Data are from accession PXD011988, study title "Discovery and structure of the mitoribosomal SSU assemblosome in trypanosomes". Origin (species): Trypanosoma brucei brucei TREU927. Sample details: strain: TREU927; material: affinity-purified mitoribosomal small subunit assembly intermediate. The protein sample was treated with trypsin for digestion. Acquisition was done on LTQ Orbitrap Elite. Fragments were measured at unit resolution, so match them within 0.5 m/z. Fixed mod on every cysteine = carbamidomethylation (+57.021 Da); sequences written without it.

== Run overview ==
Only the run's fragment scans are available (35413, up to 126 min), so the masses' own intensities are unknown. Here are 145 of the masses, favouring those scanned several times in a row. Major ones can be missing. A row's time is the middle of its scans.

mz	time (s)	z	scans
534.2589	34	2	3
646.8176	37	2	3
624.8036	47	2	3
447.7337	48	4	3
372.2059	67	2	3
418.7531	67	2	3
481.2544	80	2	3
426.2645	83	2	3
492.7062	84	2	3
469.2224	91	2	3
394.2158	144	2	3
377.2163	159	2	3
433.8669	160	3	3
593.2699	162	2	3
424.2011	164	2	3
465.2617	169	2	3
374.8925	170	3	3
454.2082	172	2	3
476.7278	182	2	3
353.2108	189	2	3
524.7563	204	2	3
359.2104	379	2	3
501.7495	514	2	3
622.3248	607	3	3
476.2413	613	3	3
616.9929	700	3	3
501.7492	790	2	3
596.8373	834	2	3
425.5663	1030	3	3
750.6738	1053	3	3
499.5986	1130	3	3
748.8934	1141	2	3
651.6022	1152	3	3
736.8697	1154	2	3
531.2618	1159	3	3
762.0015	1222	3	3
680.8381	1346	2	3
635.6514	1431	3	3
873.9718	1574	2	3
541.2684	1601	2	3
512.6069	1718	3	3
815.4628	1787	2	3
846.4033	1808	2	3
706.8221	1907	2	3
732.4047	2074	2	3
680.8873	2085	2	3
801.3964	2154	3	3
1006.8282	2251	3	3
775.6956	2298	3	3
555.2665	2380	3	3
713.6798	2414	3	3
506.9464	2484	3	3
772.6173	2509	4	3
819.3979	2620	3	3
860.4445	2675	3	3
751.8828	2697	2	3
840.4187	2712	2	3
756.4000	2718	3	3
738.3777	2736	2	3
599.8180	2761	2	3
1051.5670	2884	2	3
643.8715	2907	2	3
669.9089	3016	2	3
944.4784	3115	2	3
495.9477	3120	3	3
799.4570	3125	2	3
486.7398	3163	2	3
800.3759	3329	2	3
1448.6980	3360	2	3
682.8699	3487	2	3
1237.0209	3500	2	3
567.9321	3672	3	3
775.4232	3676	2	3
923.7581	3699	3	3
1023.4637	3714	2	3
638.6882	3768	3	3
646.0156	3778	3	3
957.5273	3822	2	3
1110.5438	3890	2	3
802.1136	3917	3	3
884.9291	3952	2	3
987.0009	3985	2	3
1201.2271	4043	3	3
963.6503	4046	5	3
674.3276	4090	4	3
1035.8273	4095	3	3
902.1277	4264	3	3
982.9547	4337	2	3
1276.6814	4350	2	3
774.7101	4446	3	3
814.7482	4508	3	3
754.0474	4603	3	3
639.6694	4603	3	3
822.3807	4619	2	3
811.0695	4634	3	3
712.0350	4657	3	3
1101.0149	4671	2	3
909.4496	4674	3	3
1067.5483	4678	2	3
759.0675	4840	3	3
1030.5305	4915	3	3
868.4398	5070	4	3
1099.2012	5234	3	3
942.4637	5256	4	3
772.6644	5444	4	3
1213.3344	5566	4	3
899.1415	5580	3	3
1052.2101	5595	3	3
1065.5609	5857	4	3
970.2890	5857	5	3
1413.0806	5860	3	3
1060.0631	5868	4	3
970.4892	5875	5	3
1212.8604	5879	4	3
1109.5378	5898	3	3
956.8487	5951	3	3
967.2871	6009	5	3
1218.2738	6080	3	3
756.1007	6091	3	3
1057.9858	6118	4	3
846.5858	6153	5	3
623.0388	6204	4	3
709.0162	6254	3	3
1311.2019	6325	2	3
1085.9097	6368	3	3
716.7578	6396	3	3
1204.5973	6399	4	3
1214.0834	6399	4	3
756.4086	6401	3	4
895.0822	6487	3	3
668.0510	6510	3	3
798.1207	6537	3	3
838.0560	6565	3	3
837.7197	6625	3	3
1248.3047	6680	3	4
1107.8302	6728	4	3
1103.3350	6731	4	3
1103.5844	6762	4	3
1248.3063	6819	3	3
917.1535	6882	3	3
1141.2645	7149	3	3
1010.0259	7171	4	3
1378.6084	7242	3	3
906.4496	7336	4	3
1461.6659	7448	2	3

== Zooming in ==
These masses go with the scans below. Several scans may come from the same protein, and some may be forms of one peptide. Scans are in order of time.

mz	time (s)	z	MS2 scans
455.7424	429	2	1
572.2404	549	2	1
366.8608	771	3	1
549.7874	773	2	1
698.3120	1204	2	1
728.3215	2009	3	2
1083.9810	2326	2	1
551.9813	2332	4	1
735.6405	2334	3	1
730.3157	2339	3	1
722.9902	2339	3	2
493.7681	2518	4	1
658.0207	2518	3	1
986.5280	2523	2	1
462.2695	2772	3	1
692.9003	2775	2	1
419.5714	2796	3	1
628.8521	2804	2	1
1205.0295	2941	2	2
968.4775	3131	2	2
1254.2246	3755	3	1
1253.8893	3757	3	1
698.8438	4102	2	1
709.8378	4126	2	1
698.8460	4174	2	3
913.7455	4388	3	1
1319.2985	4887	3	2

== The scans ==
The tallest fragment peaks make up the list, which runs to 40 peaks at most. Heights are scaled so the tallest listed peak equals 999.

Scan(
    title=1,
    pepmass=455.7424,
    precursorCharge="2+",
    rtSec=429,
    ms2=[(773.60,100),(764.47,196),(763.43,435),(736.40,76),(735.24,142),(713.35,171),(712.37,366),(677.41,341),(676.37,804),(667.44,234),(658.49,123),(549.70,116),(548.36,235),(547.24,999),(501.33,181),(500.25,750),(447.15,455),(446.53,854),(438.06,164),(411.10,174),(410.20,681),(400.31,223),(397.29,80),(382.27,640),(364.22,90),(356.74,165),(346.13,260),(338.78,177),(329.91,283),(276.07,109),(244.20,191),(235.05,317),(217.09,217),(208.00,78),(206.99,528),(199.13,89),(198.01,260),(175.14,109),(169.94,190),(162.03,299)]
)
Explained peaks: 206.99: a2, 217.09: b2-H2O, 235.05: b2, 244.20: y2, 338.78: y5(2+), 346.13: b3-H2O, 364.22: b3, 382.27: y6(2+) or y3-H2O, 400.31: y3, 446.53: precursor-H2O(2+), 547.24: y4, 548.36: y4 13C, 667.44: b5, 676.37: y5, 677.41: y5 13C, 763.43: y6
Likeliest peptide: FSEFRPK (prob. 0.99)
Source protein: Large ribosomal subunit protein mL46 (Tb07.26A24.460, Q57X87)

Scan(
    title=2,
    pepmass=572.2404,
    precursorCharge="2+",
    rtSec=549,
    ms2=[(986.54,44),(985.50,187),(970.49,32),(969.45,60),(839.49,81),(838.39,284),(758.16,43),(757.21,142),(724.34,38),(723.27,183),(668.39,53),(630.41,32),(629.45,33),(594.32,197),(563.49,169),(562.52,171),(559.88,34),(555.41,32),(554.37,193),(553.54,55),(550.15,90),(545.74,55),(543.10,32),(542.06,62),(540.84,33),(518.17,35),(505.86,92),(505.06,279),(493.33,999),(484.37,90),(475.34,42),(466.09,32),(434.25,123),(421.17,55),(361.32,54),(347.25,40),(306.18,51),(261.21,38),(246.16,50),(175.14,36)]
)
Explained peaks: 175.14: y1, 246.16: y2, 306.18: b3, 347.25: y3, 421.17: b4, 434.25: y4, 484.37: y8-H2O(2+), 493.33: y8(2+), 550.15: b5, 594.32: y5, 723.27: y6, 724.34: y6 13C, 838.39: y7, 839.49: y7 13C, 969.45: b9, 970.49: b9 13C, 985.50: y8, 986.54: y8 13C
Likeliest peptide: SAFDECSTAR (prob. 0.99)
Source protein: RNA uridylyltransferase (Tb11.02.5820, Q384M3)

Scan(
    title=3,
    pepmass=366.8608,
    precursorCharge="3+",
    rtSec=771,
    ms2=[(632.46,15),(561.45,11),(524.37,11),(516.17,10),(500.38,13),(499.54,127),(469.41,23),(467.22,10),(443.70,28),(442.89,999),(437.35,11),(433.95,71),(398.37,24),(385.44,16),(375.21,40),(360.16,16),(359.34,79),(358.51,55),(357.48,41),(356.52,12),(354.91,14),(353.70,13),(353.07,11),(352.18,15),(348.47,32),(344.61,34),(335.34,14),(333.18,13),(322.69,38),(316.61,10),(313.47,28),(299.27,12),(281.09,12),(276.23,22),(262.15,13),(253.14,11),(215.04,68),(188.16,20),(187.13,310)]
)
Explained peaks: 187.13: a2, 215.04: b2, 276.23: y2, 375.21: y3, 442.89: y7(2+), 499.54: y8(2+)
Likeliest peptide: TIDHAWVTR (prob. 0.99)
Source protein: Large ribosomal subunit protein mL46 (Tb07.26A24.460, Q57X87)

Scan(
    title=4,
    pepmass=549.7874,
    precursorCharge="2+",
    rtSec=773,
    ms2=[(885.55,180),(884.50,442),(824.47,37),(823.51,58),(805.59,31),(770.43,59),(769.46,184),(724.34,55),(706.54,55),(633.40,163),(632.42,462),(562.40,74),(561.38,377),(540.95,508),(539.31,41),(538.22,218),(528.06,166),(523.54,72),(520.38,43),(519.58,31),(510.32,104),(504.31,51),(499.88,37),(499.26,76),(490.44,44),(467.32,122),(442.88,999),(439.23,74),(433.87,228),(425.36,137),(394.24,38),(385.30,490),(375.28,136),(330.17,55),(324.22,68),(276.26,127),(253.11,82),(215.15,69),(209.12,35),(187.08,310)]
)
The same neutral mass as scan 3, in a different charge state and at about the same time. The peaks in common include scan 3's b2, y2, y3, y7(2+) and y8(2+).
Explained peaks: 187.08: a2, 215.15: b2, 276.26: y2, 330.17: b3, 375.28: y3, 385.30: y6(2+), 433.87: y7-H2O(2+), 439.23: a4, 442.88: y7(2+), 467.32: b4, 499.26: y8(2+), 510.32: a5, 520.38: b5-H2O, 538.22: b5, 539.31: b5 13C, 540.95: precursor-H2O(2+), 561.38: y4, 562.40: y4 13C, 632.42: y5, 633.40: y5 13C, 724.34: b6, 769.46: y6, 770.43: y6 13C, 805.59: b7-H2O, 823.51: b7, 824.47: b7 13C, 884.50: y7, 885.55: y7 13C
Likeliest peptide: TIDHAWVTR (prob. 0.99)
Source protein: Large ribosomal subunit protein mL46 (Tb07.26A24.460, Q57X87)

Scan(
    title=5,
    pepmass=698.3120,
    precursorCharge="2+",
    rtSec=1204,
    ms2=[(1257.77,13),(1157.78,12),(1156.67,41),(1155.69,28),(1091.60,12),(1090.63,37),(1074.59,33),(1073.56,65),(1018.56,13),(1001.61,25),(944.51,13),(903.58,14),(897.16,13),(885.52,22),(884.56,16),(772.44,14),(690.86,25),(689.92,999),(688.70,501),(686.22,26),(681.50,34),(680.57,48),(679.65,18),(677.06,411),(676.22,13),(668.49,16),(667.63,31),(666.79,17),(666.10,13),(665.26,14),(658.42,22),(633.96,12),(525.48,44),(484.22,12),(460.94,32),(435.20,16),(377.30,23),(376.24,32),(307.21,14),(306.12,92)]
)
Explained peaks: no ion series assigned
Likeliest peptide: no confident match

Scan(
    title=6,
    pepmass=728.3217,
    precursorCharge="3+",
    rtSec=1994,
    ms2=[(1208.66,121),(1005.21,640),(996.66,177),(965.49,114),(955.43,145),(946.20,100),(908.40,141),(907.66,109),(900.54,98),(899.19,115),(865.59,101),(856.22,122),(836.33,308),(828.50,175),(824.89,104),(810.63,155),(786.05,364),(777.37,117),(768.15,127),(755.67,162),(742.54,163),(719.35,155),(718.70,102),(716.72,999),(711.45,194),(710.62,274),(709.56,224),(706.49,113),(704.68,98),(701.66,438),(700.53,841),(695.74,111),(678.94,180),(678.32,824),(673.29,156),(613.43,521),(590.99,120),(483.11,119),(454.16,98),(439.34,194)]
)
Explained peaks: 613.43: y5, 673.29: b5, 678.32: b10(2+), 700.53: y6, 701.66: y6 13C, 742.54: b11(2+), 786.05: b12(2+), 828.50: y7, 836.33: b6, 899.19: b14(2+), 955.43: b15(2+), 965.49: b7, 1005.21: b16(2+)
Likeliest peptide: HEM[Oxidation]MQYEENFQSPELVR (prob. 0.55); else HEMM[Oxidation]QYEENFQSPELVR (prob. 0.40)
The fragments leave the site open.
Source protein: Large ribosomal subunit protein mL46 (Tb07.26A24.460, Q57X87)

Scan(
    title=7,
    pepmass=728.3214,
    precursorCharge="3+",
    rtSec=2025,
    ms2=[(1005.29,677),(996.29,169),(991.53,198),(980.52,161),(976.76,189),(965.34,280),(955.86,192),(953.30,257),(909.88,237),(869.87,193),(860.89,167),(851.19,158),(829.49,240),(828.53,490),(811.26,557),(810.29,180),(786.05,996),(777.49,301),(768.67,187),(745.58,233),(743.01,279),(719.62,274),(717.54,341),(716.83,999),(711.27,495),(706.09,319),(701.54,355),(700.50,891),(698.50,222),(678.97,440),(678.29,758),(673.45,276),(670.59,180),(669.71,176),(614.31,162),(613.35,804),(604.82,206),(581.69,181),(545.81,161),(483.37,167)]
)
Explained peaks: 483.37: b7(2+), 604.82: b9(2+), 613.35: y5, 614.31: y5 13C, 673.45: b5, 678.29: b10(2+), 700.50: y6, 701.54: y6 13C, 786.05: b12(2+), 828.53: y7, 829.49: y7 13C, 955.86: b15(2+), 965.34: b7, 1005.29: b16(2+)
Likeliest peptide: HEM[Oxidation]MQYEENFQSPELVR (prob. 0.50); else HEMM[Oxidation]QYEENFQSPELVR (prob. 0.50)
The fragments leave the site open.
Source protein: Large ribosomal subunit protein mL46 (Tb07.26A24.460, Q57X87)

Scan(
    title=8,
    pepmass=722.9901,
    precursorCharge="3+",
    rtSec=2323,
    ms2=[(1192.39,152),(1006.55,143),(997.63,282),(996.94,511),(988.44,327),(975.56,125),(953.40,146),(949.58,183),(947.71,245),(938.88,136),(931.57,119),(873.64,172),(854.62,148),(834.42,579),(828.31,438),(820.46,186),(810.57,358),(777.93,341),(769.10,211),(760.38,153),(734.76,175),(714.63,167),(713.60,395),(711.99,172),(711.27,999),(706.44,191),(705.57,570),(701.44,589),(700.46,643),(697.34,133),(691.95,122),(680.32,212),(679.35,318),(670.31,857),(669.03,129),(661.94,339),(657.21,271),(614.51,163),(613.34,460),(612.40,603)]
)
Explained peaks: 657.21: b5, 670.31: b10(2+), 700.46: y6, 734.76: b11(2+), 777.93: b12(2+), 828.31: y7, 947.71: b15(2+), 975.56: y8, 996.94: b16(2+), 1192.39: b9
Likeliest peptide: HEMMQYEENFQSPELVR (prob. 0.99)
Source protein: Large ribosomal subunit protein mL46 (Tb07.26A24.460, Q57X87)

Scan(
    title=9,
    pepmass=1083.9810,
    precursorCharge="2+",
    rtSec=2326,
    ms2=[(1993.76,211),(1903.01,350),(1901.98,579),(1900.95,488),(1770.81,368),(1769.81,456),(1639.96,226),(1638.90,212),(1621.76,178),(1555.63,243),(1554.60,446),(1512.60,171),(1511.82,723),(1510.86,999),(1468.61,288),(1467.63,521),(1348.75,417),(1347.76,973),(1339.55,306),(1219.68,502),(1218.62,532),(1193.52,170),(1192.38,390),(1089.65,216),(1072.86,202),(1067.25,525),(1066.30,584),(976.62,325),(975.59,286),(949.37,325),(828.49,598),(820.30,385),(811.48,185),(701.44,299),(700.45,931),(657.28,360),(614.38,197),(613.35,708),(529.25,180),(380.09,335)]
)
The same neutral mass as scan 8, at another charge and at about the same time. Shared peaks include that scan's b5, b9, y6, y7 and y8.
Explained peaks: 380.09: b3-H2O, 529.25: b4, 613.35: y5, 614.38: y5 13C, 657.28: b5, 700.45: y6, 701.44: y6 13C, 811.48: y7-NH3, 820.30: b6, 828.49: y7, 949.37: b7, 975.59: y8, 1089.65: y9, 1192.38: b9, 1193.52: b9 13C, 1218.62: y10, 1219.68: y10 13C, 1339.55: b10, 1347.76: y11, 1348.75: y11 13C, 1467.63: b11, 1468.61: b11 13C, 1510.86: y12, 1511.82: y12 13C, 1554.60: b12, 1555.63: b12 13C, 1621.76: y13-NH3, 1638.90: y13, 1639.96: y13 13C, 1769.81: y14, 1770.81: y14 13C, 1900.95: y15, 1901.98: y15 13C
Likeliest peptide: HEMMQYEENFQSPELVR (prob. 0.99)
Source protein: Large ribosomal subunit protein mL46 (Tb07.26A24.460, Q57X87)

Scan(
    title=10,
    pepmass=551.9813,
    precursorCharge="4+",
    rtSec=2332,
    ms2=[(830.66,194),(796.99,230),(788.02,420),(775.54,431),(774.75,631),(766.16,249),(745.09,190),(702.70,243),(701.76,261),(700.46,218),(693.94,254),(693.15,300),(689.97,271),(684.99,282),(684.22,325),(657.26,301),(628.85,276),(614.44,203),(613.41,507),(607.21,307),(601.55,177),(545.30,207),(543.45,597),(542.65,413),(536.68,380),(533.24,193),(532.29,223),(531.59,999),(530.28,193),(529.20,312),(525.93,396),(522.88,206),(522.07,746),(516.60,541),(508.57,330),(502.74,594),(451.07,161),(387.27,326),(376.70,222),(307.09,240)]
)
Against scan 8, the neutral mass is about 37.95 Da heavier. The peaks in common include scan 8's b5 and y6. Shifted by that mass, divided by the ion's charge: scan 8's b12(2+) to 796.99.
Explained peaks: 387.27: y3, 529.20: b4, 545.30: y9(2+), 613.41: y5, 614.44: y5 13C, 628.85: y10(2+), 657.26: b5, 693.15: y11(2+), 700.46: y6, 774.75: y12(2+), 796.99: b12(2+)
Likeliest peptide: HEMMQYEENFQSPELVR, carrying a calcium ion in place of two protons (+37.947 Da) at an undetermined site (prob. 0.90)
Source protein: Large ribosomal subunit protein mL46 (Tb07.26A24.460, Q57X87)

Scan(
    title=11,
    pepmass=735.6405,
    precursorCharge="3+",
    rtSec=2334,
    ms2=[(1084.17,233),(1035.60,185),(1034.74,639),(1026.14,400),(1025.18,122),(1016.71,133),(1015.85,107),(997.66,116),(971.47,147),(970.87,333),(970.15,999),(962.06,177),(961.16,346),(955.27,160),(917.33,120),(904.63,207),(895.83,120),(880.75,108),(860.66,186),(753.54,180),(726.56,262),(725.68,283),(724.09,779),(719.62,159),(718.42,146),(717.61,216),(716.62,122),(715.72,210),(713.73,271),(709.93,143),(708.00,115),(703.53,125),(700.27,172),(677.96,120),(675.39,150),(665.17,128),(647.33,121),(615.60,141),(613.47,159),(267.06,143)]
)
Explained peaks: 267.06: b2, 613.47: y5, 615.60: b9(2+), 700.27: y6, 753.54: b11(2+), 904.63: y14(2+), 961.16: y15-H2O(2+), 970.15: y15(2+), 1015.85: b16(2+), 1034.74: y16(2+)
Likeliest peptide: HEMMQYEENFQSPELVR + a calcium ion in place of two protons (+37.947 Da) (site open) (prob. 0.25); else other (prob. 0.75)
Source protein: Large ribosomal subunit protein mL46 (Tb07.26A24.460, Q57X87), if the peptide is right

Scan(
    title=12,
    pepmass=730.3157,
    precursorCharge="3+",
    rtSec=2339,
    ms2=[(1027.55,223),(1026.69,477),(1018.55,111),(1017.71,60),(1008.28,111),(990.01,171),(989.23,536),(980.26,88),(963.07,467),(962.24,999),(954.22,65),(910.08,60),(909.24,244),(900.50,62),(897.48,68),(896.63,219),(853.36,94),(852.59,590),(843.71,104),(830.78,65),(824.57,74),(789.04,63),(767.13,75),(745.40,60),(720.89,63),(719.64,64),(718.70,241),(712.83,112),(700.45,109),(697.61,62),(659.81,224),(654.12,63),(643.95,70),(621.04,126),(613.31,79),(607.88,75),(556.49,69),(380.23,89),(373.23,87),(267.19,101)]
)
Explained peaks: no ion series assigned
Likeliest peptide: unknown

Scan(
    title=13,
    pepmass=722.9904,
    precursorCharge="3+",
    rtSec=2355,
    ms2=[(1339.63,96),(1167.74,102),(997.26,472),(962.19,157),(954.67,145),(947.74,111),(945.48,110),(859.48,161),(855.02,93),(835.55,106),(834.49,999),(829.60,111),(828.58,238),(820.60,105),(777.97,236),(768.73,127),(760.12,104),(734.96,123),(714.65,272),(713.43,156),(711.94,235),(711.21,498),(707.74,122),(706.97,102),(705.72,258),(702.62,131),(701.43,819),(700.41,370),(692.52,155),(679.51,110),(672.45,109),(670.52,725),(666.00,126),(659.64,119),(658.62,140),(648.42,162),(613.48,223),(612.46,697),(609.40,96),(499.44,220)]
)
Same precursor as scan 8. Recurring here: that scan's b10(2+), b12(2+), b15(2+), b16(2+), y6 and y7.
Explained peaks: 499.44: y4-NH3, 670.52: b10(2+), 700.41: y6, 777.97: b12(2+), 828.58: y7, 829.60: y7 13C, 947.74: b15(2+), 997.26: b16(2+), 1339.63: b10
Likeliest peptide: HEMMQYEENFQSPELVR (prob. 0.90)
Source protein: Large ribosomal subunit protein mL46 (Tb07.26A24.460, Q57X87)

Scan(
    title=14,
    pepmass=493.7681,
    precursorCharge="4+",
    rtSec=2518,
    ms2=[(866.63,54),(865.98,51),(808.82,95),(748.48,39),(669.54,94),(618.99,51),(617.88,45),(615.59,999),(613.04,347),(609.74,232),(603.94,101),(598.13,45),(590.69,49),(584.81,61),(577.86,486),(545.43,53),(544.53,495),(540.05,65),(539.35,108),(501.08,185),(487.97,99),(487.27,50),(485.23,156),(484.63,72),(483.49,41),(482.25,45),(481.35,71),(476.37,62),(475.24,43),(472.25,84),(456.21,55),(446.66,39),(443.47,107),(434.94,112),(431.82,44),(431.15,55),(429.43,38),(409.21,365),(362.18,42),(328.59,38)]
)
Explained peaks: 362.18: y4, 409.21: y11(3+), 431.15: y8(2+), 443.47: b7(2+), 472.25: b4, 487.97: y9(2+), 501.08: y13(3+), 539.35: y14(3+), 544.53: y10(2+), 577.86: y15(3+), 603.94: y11-H2O(2+) or b16-NH3(3+), 613.04: y11(2+), 615.59: y16(3+), 669.54: y12(2+), 748.48: b6, 808.82: y14(2+), 865.98: y15(2+)
Likeliest peptide: KLDDYLHLIVRDEASGK (prob. 0.99)
Source protein: Large ribosomal subunit protein mL46 (Tb07.26A24.460, Q57X87)

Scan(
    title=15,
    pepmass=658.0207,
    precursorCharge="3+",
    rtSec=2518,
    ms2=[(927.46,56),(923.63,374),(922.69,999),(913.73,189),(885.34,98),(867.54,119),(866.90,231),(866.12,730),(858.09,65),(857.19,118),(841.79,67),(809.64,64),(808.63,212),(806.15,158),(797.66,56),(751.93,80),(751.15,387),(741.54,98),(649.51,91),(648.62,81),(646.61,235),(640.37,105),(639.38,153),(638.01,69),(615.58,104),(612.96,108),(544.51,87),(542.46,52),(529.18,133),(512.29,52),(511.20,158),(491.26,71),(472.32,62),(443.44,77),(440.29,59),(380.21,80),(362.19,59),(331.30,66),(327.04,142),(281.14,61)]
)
The same neutral mass as scan 14, in a different charge state and at about the same time. The peaks in common include scan 14's b4, b7(2+), y4, y10(2+), y11(2+), y14(2+), y15(2+) and y16(3+).
Explained peaks: 362.19: y4, 443.44: b7(2+), 472.32: b4, 491.26: y5, 544.51: y10(2+), 612.96: y11(2+), 615.58: y16(3+), 741.54: b12(2+), 751.15: y13(2+), 806.15: b13(2+), 808.63: y14(2+), 841.79: b14(2+), 866.12: y15(2+), 867.54: b7-H2O, 885.34: b7 or b15(2+), 913.73: b16(2+) or y16-H2O(2+), 922.69: y16(2+)
Likeliest peptide: KLDDYLHLIVRDEASGK (prob. 0.99)
Source protein: Large ribosomal subunit protein mL46 (Tb07.26A24.460, Q57X87)

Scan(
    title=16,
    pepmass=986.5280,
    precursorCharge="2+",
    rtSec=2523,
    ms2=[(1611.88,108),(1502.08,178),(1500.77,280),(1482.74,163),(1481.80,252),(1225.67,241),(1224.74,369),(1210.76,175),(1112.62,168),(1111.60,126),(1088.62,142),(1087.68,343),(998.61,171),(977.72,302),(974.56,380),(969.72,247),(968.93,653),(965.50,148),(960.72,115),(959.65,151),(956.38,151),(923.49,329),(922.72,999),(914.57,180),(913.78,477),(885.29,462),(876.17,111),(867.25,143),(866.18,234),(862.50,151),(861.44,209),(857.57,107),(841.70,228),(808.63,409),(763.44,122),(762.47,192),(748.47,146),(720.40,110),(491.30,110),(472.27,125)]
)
The same neutral mass as scan 15, in a different charge state and at about the same time. Recurring here: scan 15's b4, b14(2+), y5, y14(2+), y15(2+) and y16(2+).
Explained peaks: 472.27: b4, 491.30: y5, 720.40: a6, 748.47: b6, 762.47: y7, 763.44: y7 13C, 808.63: y14(2+), 841.70: b14(2+), 861.44: y8, 866.18: y15(2+), 885.29: b15(2+), 913.78: b16(2+) or y16-H2O(2+), 922.72: y16(2+), 974.56: y9, 977.72: precursor-H2O(2+), 998.61: b8, 1087.68: y10, 1088.62: y10 13C, 1111.60: b9, 1210.76: b10, 1224.74: y11, 1225.67: y11 13C, 1481.80: b12, 1482.74: b12 13C, 1500.77: y13
Likeliest peptide: KLDDYLHLIVRDEASGK (prob. 0.99)
Source protein: Large ribosomal subunit protein mL46 (Tb07.26A24.460, Q57X87)

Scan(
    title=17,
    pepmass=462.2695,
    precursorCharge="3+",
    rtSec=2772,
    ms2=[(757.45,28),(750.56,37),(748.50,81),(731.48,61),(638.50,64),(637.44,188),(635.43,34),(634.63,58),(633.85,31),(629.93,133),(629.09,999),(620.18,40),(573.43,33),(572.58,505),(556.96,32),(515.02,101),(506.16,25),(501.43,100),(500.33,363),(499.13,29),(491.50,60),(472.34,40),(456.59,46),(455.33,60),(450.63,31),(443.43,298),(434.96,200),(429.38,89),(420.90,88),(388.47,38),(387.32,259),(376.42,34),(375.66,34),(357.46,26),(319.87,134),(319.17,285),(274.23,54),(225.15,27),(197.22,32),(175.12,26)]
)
Relative to scan 15, the neutral mass is about 587.25 Da lighter. Recurring here: that scan's b4 and b7(2+). Moved by the same mass, divided by the ion's charge: that scan's y11(2+) to 319.17 (y5(2+) here), y14(2+) to 515.02 (y8(2+) here), y15(2+) to 572.58 (y9(2+) here), y16(2+) to 629.09 (y10(2+) here).
Explained peaks: 175.12: y1, 225.15: b2-NH3, 274.23: y2, 319.17: y5(2+), 387.32: y3, 388.47: y3 13C, 443.43: b7(2+), 455.33: b4-NH3, 472.34: b4, 500.33: y4, 501.43: y4 13C, 515.02: y8(2+), 572.58: y9(2+), 629.09: y10(2+), 637.44: y5, 638.50: y5 13C, 748.50: b6, 750.56: y6
Likeliest peptide: KLDDYLHLIVR (prob. 0.99)
Source protein: Large ribosomal subunit protein mL46 (Tb07.26A24.460, Q57X87)

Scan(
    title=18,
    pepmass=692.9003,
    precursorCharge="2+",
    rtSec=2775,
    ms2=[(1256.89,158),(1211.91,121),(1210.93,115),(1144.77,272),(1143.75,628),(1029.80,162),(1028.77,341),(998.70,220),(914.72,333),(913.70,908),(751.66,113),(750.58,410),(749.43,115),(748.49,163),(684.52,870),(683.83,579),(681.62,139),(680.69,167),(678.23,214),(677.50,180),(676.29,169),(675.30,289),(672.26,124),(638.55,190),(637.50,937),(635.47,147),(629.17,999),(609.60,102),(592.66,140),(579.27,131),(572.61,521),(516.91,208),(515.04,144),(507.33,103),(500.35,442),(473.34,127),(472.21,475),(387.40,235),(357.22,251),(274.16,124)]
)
The same neutral mass as scan 17, at another charge and at about the same time. The peaks in common include scan 17's y2, y3, y4, y5, y6, y8(2+), y9(2+) and y10(2+).
Explained peaks: 274.16: y2, 357.22: b3, 387.40: y3, 472.21: b4, 473.34: b4 13C, 500.35: y4, 515.04: y8(2+), 572.61: y9(2+), 629.17: y10(2+), 635.47: b5, 637.50: y5, 638.55: y5 13C, 683.83: precursor-H2O(2+), 748.49: b6, 750.58: y6, 751.66: y6 13C, 913.70: y7, 914.72: y7 13C, 998.70: b8, 1028.77: y8, 1029.80: y8 13C, 1143.75: y9, 1144.77: y9 13C, 1256.89: y10
Likeliest peptide: KLDDYLHLIVR (prob. 0.99)
Source protein: Large ribosomal subunit protein mL46 (Tb07.26A24.460, Q57X87)

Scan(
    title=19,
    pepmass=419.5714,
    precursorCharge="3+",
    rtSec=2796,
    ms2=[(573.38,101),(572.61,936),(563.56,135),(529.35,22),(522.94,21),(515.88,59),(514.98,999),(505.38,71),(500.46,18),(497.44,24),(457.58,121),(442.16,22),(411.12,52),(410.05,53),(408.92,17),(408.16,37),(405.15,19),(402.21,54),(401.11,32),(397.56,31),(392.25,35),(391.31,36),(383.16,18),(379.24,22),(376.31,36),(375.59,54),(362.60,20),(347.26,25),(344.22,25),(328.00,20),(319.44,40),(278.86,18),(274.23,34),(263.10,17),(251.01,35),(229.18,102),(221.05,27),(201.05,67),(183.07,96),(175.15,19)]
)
Against scan 18, this peptide measures about 128.09 Da lighter. Recurring here: scan 18's y2, y8(2+) and y9(2+). Moved by the same mass: scan 18's b3 to 229.18 (b2 here), b4 to 344.22 (b3 here).
Explained peaks: 229.18: b2, 274.23: y2, 319.44: y5(2+), 344.22: b3, 379.24: b6(2+), 457.58: y7(2+), 514.98: y8(2+), 563.56: y9-H2O(2+), 572.61: y9(2+)
Likeliest peptide: LDDYLHLIVR (prob. 0.99)
Source protein: Large ribosomal subunit protein mL46 (Tb07.26A24.460, Q57X87)

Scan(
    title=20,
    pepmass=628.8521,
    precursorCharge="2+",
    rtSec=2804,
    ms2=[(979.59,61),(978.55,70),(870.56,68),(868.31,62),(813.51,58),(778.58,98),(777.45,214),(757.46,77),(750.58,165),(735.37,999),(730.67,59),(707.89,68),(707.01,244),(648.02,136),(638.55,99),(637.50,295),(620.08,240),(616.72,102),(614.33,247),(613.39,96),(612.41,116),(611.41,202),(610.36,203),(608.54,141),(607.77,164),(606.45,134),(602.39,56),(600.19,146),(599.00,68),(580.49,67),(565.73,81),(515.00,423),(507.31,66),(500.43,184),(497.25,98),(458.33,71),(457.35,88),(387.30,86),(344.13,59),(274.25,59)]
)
The same neutral mass as scan 19, at another charge and at about the same time. Recurring here: that scan's b3, y2, y7(2+) and y8(2+).
Explained peaks: 274.25: y2, 344.13: b3, 387.30: y3, 457.35: y7(2+), 500.43: y4, 507.31: b4, 515.00: y8(2+), 602.39: b5-H2O, 620.08: precursor-H2O(2+), 637.50: y5, 638.55: y5 13C, 750.58: y6, 757.46: b6, 870.56: b7
Likeliest peptide: LDDYLHLIVR (prob. 0.99)
Source protein: Large ribosomal subunit protein mL46 (Tb07.26A24.460, Q57X87)

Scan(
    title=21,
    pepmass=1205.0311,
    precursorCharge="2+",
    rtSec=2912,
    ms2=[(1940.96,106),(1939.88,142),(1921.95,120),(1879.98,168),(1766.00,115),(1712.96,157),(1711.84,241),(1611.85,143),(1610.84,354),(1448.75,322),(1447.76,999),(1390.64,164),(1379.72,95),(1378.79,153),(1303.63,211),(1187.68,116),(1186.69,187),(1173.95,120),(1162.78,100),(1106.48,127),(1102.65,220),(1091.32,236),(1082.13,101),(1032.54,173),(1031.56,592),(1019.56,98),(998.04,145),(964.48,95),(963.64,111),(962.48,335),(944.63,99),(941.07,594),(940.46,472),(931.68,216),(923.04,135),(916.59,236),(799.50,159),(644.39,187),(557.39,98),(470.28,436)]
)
Explained peaks: 470.28: y4, 557.39: y5, 644.39: y6, 799.50: b7, 916.59: y9, 931.68: y19-H2O(2+), 940.46: y19(2+), 944.63: b8-H2O, 962.48: b8, 963.64: b8 13C, 998.04: y20(2+), 1019.56: b9, 1031.56: y10, 1032.54: y10 13C, 1082.13: y21-H2O(2+), 1091.32: y21(2+), 1102.65: y11, 1106.48: b10, 1303.63: y13, 1378.79: b13, 1379.72: b13 13C, 1390.64: y14, 1447.76: y15, 1448.75: y15 13C, 1610.84: y16, 1611.85: y16 13C, 1711.84: y17, 1712.96: y17 13C, 1766.00: b17 or y18-NH3, 1879.98: y19, 1921.95: b19-H2O, 1939.88: b19, 1940.96: b19 13C
Likeliest peptide: DLWDPATYGSSNAN[Deamidated]SNASSPPTR (prob. 0.85); else DLWDPATYGSSNANSN[Deamidated]ASSPPTR (prob. 0.10)
The fragments leave the site open.
Source protein: Large ribosomal subunit protein mL46 (Tb07.26A24.460, Q57X87)

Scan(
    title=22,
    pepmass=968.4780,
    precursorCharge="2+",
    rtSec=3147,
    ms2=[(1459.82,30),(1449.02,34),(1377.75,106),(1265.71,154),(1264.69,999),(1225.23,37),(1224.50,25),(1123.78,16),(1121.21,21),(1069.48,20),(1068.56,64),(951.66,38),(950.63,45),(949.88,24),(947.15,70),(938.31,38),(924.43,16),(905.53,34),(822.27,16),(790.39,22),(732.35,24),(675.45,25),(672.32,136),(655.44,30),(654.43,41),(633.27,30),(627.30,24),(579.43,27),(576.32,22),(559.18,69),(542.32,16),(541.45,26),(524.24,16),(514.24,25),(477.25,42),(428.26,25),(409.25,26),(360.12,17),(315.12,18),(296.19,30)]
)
Explained peaks: 360.12: b3, 477.25: y5, 559.18: b5, 576.32: y6, 654.43: b6-H2O, 672.32: b6, 675.45: y7, 790.39: y8, 905.53: y9, 1068.56: y10, 1069.48: y10 13C, 1264.69: y12, 1265.71: y12 13C, 1377.75: y13, 1459.82: b13
Likeliest peptide: LMDQALPVYDDVVTGSGR (prob. 0.99)
Source protein: Cytochrome-c oxidase (Tb10.70.2320, Q38BB3)

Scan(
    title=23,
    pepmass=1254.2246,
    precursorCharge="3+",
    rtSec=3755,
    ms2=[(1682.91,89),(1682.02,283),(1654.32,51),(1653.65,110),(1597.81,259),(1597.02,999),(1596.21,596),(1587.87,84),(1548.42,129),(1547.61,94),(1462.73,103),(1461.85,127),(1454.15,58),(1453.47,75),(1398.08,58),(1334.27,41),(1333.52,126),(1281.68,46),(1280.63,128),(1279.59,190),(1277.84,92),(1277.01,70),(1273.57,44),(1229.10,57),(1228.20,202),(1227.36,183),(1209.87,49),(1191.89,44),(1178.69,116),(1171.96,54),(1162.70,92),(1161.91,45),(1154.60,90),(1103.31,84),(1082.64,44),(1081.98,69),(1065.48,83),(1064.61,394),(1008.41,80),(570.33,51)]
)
Explained peaks: 570.33: b6, 1008.41: y17(2+), 1064.61: y27(3+), 1081.98: y18(2+), 1154.60: y30(3+), 1161.91: y19(2+), 1191.89: b22(2+), 1227.36: y20(2+), 1277.01: y21(2+), 1279.59: y10, 1280.63: y10 13C, 1333.52: y22(2+), 1461.85: y24(2+), 1547.61: y26(2+), 1596.21: y27(2+), 1653.65: y28(2+), 1682.02: y29(2+)
Likeliest peptide: VEAVGNPGDQQIVMCFGN[Deamidated]CAPHVPQSTYYMMMK (prob. 0.55); else VEAVGNPGDQQIVMCFGNCAPHVPQ[Deamidated]STYYMMMK (prob. 0.15); else other (prob. 0.30)
The fragments leave the site open.
Source protein: Cytochrome-c oxidase (Tb10.70.2320, Q38BB3), if the peptide is right

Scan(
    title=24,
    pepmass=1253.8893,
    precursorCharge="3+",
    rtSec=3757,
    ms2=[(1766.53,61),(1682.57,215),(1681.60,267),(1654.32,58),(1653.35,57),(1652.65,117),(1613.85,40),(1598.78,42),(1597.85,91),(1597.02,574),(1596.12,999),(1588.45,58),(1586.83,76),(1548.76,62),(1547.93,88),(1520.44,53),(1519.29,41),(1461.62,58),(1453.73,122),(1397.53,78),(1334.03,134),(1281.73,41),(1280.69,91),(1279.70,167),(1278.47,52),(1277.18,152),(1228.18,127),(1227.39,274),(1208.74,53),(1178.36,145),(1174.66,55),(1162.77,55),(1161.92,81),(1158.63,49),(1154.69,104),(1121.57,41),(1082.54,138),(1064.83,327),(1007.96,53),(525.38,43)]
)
Explained peaks: 1007.96: y17(2+), 1161.92: y19(2+), 1208.74: b12, 1227.39: y20(2+), 1279.70: y10 or a13, 1461.62: y24(2+), 1586.83: y27-H2O(2+), 1596.12: y27(2+), 1652.65: y28(2+), 1681.60: y29(2+), 1766.53: y31(2+)
Likeliest peptide: VEAVGNPGDQQIVMCFGNCAPHVPQSTYYMMMK (prob. 0.90)
Source protein: Cytochrome-c oxidase (Tb10.70.2320, Q38BB3)

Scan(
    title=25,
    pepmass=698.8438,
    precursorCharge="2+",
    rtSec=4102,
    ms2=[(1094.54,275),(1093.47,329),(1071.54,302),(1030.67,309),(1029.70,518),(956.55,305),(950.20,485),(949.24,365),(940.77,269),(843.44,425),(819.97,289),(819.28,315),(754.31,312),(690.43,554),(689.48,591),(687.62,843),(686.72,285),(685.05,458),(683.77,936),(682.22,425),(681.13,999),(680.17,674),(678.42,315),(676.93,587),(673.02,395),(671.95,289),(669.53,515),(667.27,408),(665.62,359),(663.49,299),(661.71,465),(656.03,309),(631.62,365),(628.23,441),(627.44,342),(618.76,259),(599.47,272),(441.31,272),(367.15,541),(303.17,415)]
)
Explained peaks: 441.31: b4, 685.05: y6, 843.44: y8, 956.55: y9, 1071.54: y10
Likeliest peptide: VLLDISADSTFES (prob. 0.90)
Source protein: Large ribosomal subunit protein mL46 (Tb07.26A24.460, Q57X87)

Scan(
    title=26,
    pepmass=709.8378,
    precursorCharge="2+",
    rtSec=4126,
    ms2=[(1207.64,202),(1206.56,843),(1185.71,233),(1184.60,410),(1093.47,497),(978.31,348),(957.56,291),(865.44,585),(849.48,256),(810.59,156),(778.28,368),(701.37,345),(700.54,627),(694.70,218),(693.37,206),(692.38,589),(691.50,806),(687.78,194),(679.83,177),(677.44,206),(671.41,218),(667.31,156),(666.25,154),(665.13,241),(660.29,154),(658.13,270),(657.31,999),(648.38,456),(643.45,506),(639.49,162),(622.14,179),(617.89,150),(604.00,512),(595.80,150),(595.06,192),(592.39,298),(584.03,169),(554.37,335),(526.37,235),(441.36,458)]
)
Relative to scan 25, this peptide measures about 21.99 Da heavier. Recurring here: scan 25's b4. Shifted by that mass: that scan's y8 to 865.44, y9 to 978.31, y10 to 1093.47.
Explained peaks: 441.36: b4, 526.37: a5, 554.37: b5, 592.39: y5, 700.54: precursor-H2O(2+), 778.28: y7, 865.44: y8, 978.31: y9, 1093.47: y10, 1206.56: y11, 1207.64: y11 13C
Likeliest peptide: VLLDISADSTFES with a sodium ion in place of a proton (+21.982 Da) (unlocalised) (prob. 0.90)
Source protein: Large ribosomal subunit protein mL46 (Tb07.26A24.460, Q57X87)

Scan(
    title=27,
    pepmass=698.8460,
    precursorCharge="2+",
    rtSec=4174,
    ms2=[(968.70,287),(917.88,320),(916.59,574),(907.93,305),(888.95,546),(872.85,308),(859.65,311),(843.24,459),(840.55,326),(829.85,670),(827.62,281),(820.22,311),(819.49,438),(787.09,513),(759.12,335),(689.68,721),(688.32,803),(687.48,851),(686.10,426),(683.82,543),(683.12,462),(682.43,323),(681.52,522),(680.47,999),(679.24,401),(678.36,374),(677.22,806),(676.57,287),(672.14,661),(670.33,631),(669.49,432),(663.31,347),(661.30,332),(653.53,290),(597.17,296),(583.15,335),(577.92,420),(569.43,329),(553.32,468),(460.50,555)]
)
Explained peaks: 689.68: precursor-H2O(2+), 827.62: b8, 843.24: y8
Likeliest peptide: VLLDISADSTFES (prob. 0.60); else other (prob. 0.40)
Source protein: Large ribosomal subunit protein mL46 (Tb07.26A24.460, Q57X87), if the peptide is right

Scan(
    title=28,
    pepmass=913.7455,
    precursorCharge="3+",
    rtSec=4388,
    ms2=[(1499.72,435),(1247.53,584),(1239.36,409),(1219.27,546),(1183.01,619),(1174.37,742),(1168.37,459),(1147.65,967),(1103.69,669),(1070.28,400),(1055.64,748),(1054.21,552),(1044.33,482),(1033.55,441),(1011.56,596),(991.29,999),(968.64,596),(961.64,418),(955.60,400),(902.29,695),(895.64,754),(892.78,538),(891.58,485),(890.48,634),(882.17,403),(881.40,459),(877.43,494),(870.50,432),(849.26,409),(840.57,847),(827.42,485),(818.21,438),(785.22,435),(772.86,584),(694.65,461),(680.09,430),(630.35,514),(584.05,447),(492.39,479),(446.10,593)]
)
Explained peaks: no ion series assigned
Likeliest peptide: unidentified

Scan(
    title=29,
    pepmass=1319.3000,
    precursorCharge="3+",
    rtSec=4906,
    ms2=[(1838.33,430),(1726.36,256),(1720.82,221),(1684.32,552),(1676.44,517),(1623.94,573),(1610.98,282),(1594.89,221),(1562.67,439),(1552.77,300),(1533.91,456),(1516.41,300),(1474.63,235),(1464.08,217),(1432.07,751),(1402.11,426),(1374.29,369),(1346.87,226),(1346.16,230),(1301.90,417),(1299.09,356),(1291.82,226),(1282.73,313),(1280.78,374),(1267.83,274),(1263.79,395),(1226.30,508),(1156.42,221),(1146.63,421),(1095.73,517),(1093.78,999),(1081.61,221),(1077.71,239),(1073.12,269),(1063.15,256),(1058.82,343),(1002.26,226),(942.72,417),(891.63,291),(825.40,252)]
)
Explained peaks: no ion series assigned
Likeliest peptide: unknown

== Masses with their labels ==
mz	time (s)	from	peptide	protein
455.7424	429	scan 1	FSEFRPK	Tb07.26A24.460
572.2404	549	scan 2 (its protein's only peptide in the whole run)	SAFDECSTAR	RNA uridylyltransferase (Q384M3) (rests on one peptide)
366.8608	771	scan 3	TIDHAWVTR	Tb07.26A24.460
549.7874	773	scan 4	TIDHAWVTR	Tb07.26A24.460
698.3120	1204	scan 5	unassigned	-
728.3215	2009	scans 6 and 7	HEM[Oxidation]MQYEENFQSPELVR (site uncertain)	Tb07.26A24.460
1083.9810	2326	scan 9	HEMMQYEENFQSPELVR	Tb07.26A24.460
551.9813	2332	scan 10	HEMMQYEENFQSPELVR, carrying a calcium ion in place of two protons (+37.947 Da) at an undetermined site	Tb07.26A24.460
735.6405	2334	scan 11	HEMMQYEENFQSPELVR with a calcium ion in place of two protons (+37.947 Da) (unlocalised) (only a guess)	Tb07.26A24.460, if the peptide is right
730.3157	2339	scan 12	unassigned	-
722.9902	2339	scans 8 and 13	HEMMQYEENFQSPELVR	Tb07.26A24.460
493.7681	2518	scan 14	KLDDYLHLIVRDEASGK	Tb07.26A24.460
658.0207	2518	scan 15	KLDDYLHLIVRDEASGK	Tb07.26A24.460
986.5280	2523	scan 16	KLDDYLHLIVRDEASGK	Tb07.26A24.460
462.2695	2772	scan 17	KLDDYLHLIVR	Tb07.26A24.460
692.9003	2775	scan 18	KLDDYLHLIVR	Tb07.26A24.460
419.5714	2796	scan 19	LDDYLHLIVR	Tb07.26A24.460
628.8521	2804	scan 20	LDDYLHLIVR	Tb07.26A24.460
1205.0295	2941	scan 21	DLWDPATYGSSNAN[Deamidated]SNASSPPTR (site uncertain)	Tb07.26A24.460
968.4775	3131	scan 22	LMDQALPVYDDVVTGSGR	Cytochrome-c oxidase (Q38BB3)
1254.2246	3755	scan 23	VEAVGNPGDQQIVMCFGN[Deamidated]CAPHVPQSTYYMMMK (uncertain)	Cytochrome-c oxidase (Q38BB3), if the peptide is right
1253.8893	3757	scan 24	VEAVGNPGDQQIVMCFGNCAPHVPQSTYYMMMK	Cytochrome-c oxidase (Q38BB3)
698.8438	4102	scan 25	VLLDISADSTFES	Tb07.26A24.460
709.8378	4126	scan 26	VLLDISADSTFES with a sodium ion in place of a proton (+21.982 Da) (unlocalised)	Tb07.26A24.460
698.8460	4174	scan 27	VLLDISADSTFES (uncertain)	Tb07.26A24.460, if the peptide is right
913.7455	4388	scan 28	unassigned	-
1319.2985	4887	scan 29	unassigned	-

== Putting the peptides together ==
- Scans 1, 3, 4, 6, 7, 8, 9, 10, 13, 14, 15, 16, 17, 18, 19, 20, 21, 25 and 26: 8 peptides of Large ribosomal subunit protein mL46 (Tb07.26A24.460, Q57X87). These scans cover residues 141-163, 169-185 and 251-296 of its 296 residues. Scans 11 and 27 may belong here too.
- Scans 22 and 24: 2 peptides of Cytochrome-c oxidase (Tb10.70.2320, Q38BB3). These scans cover residues 58-75 and 129-161 of its 224 residues. Scan 23 may belong here too.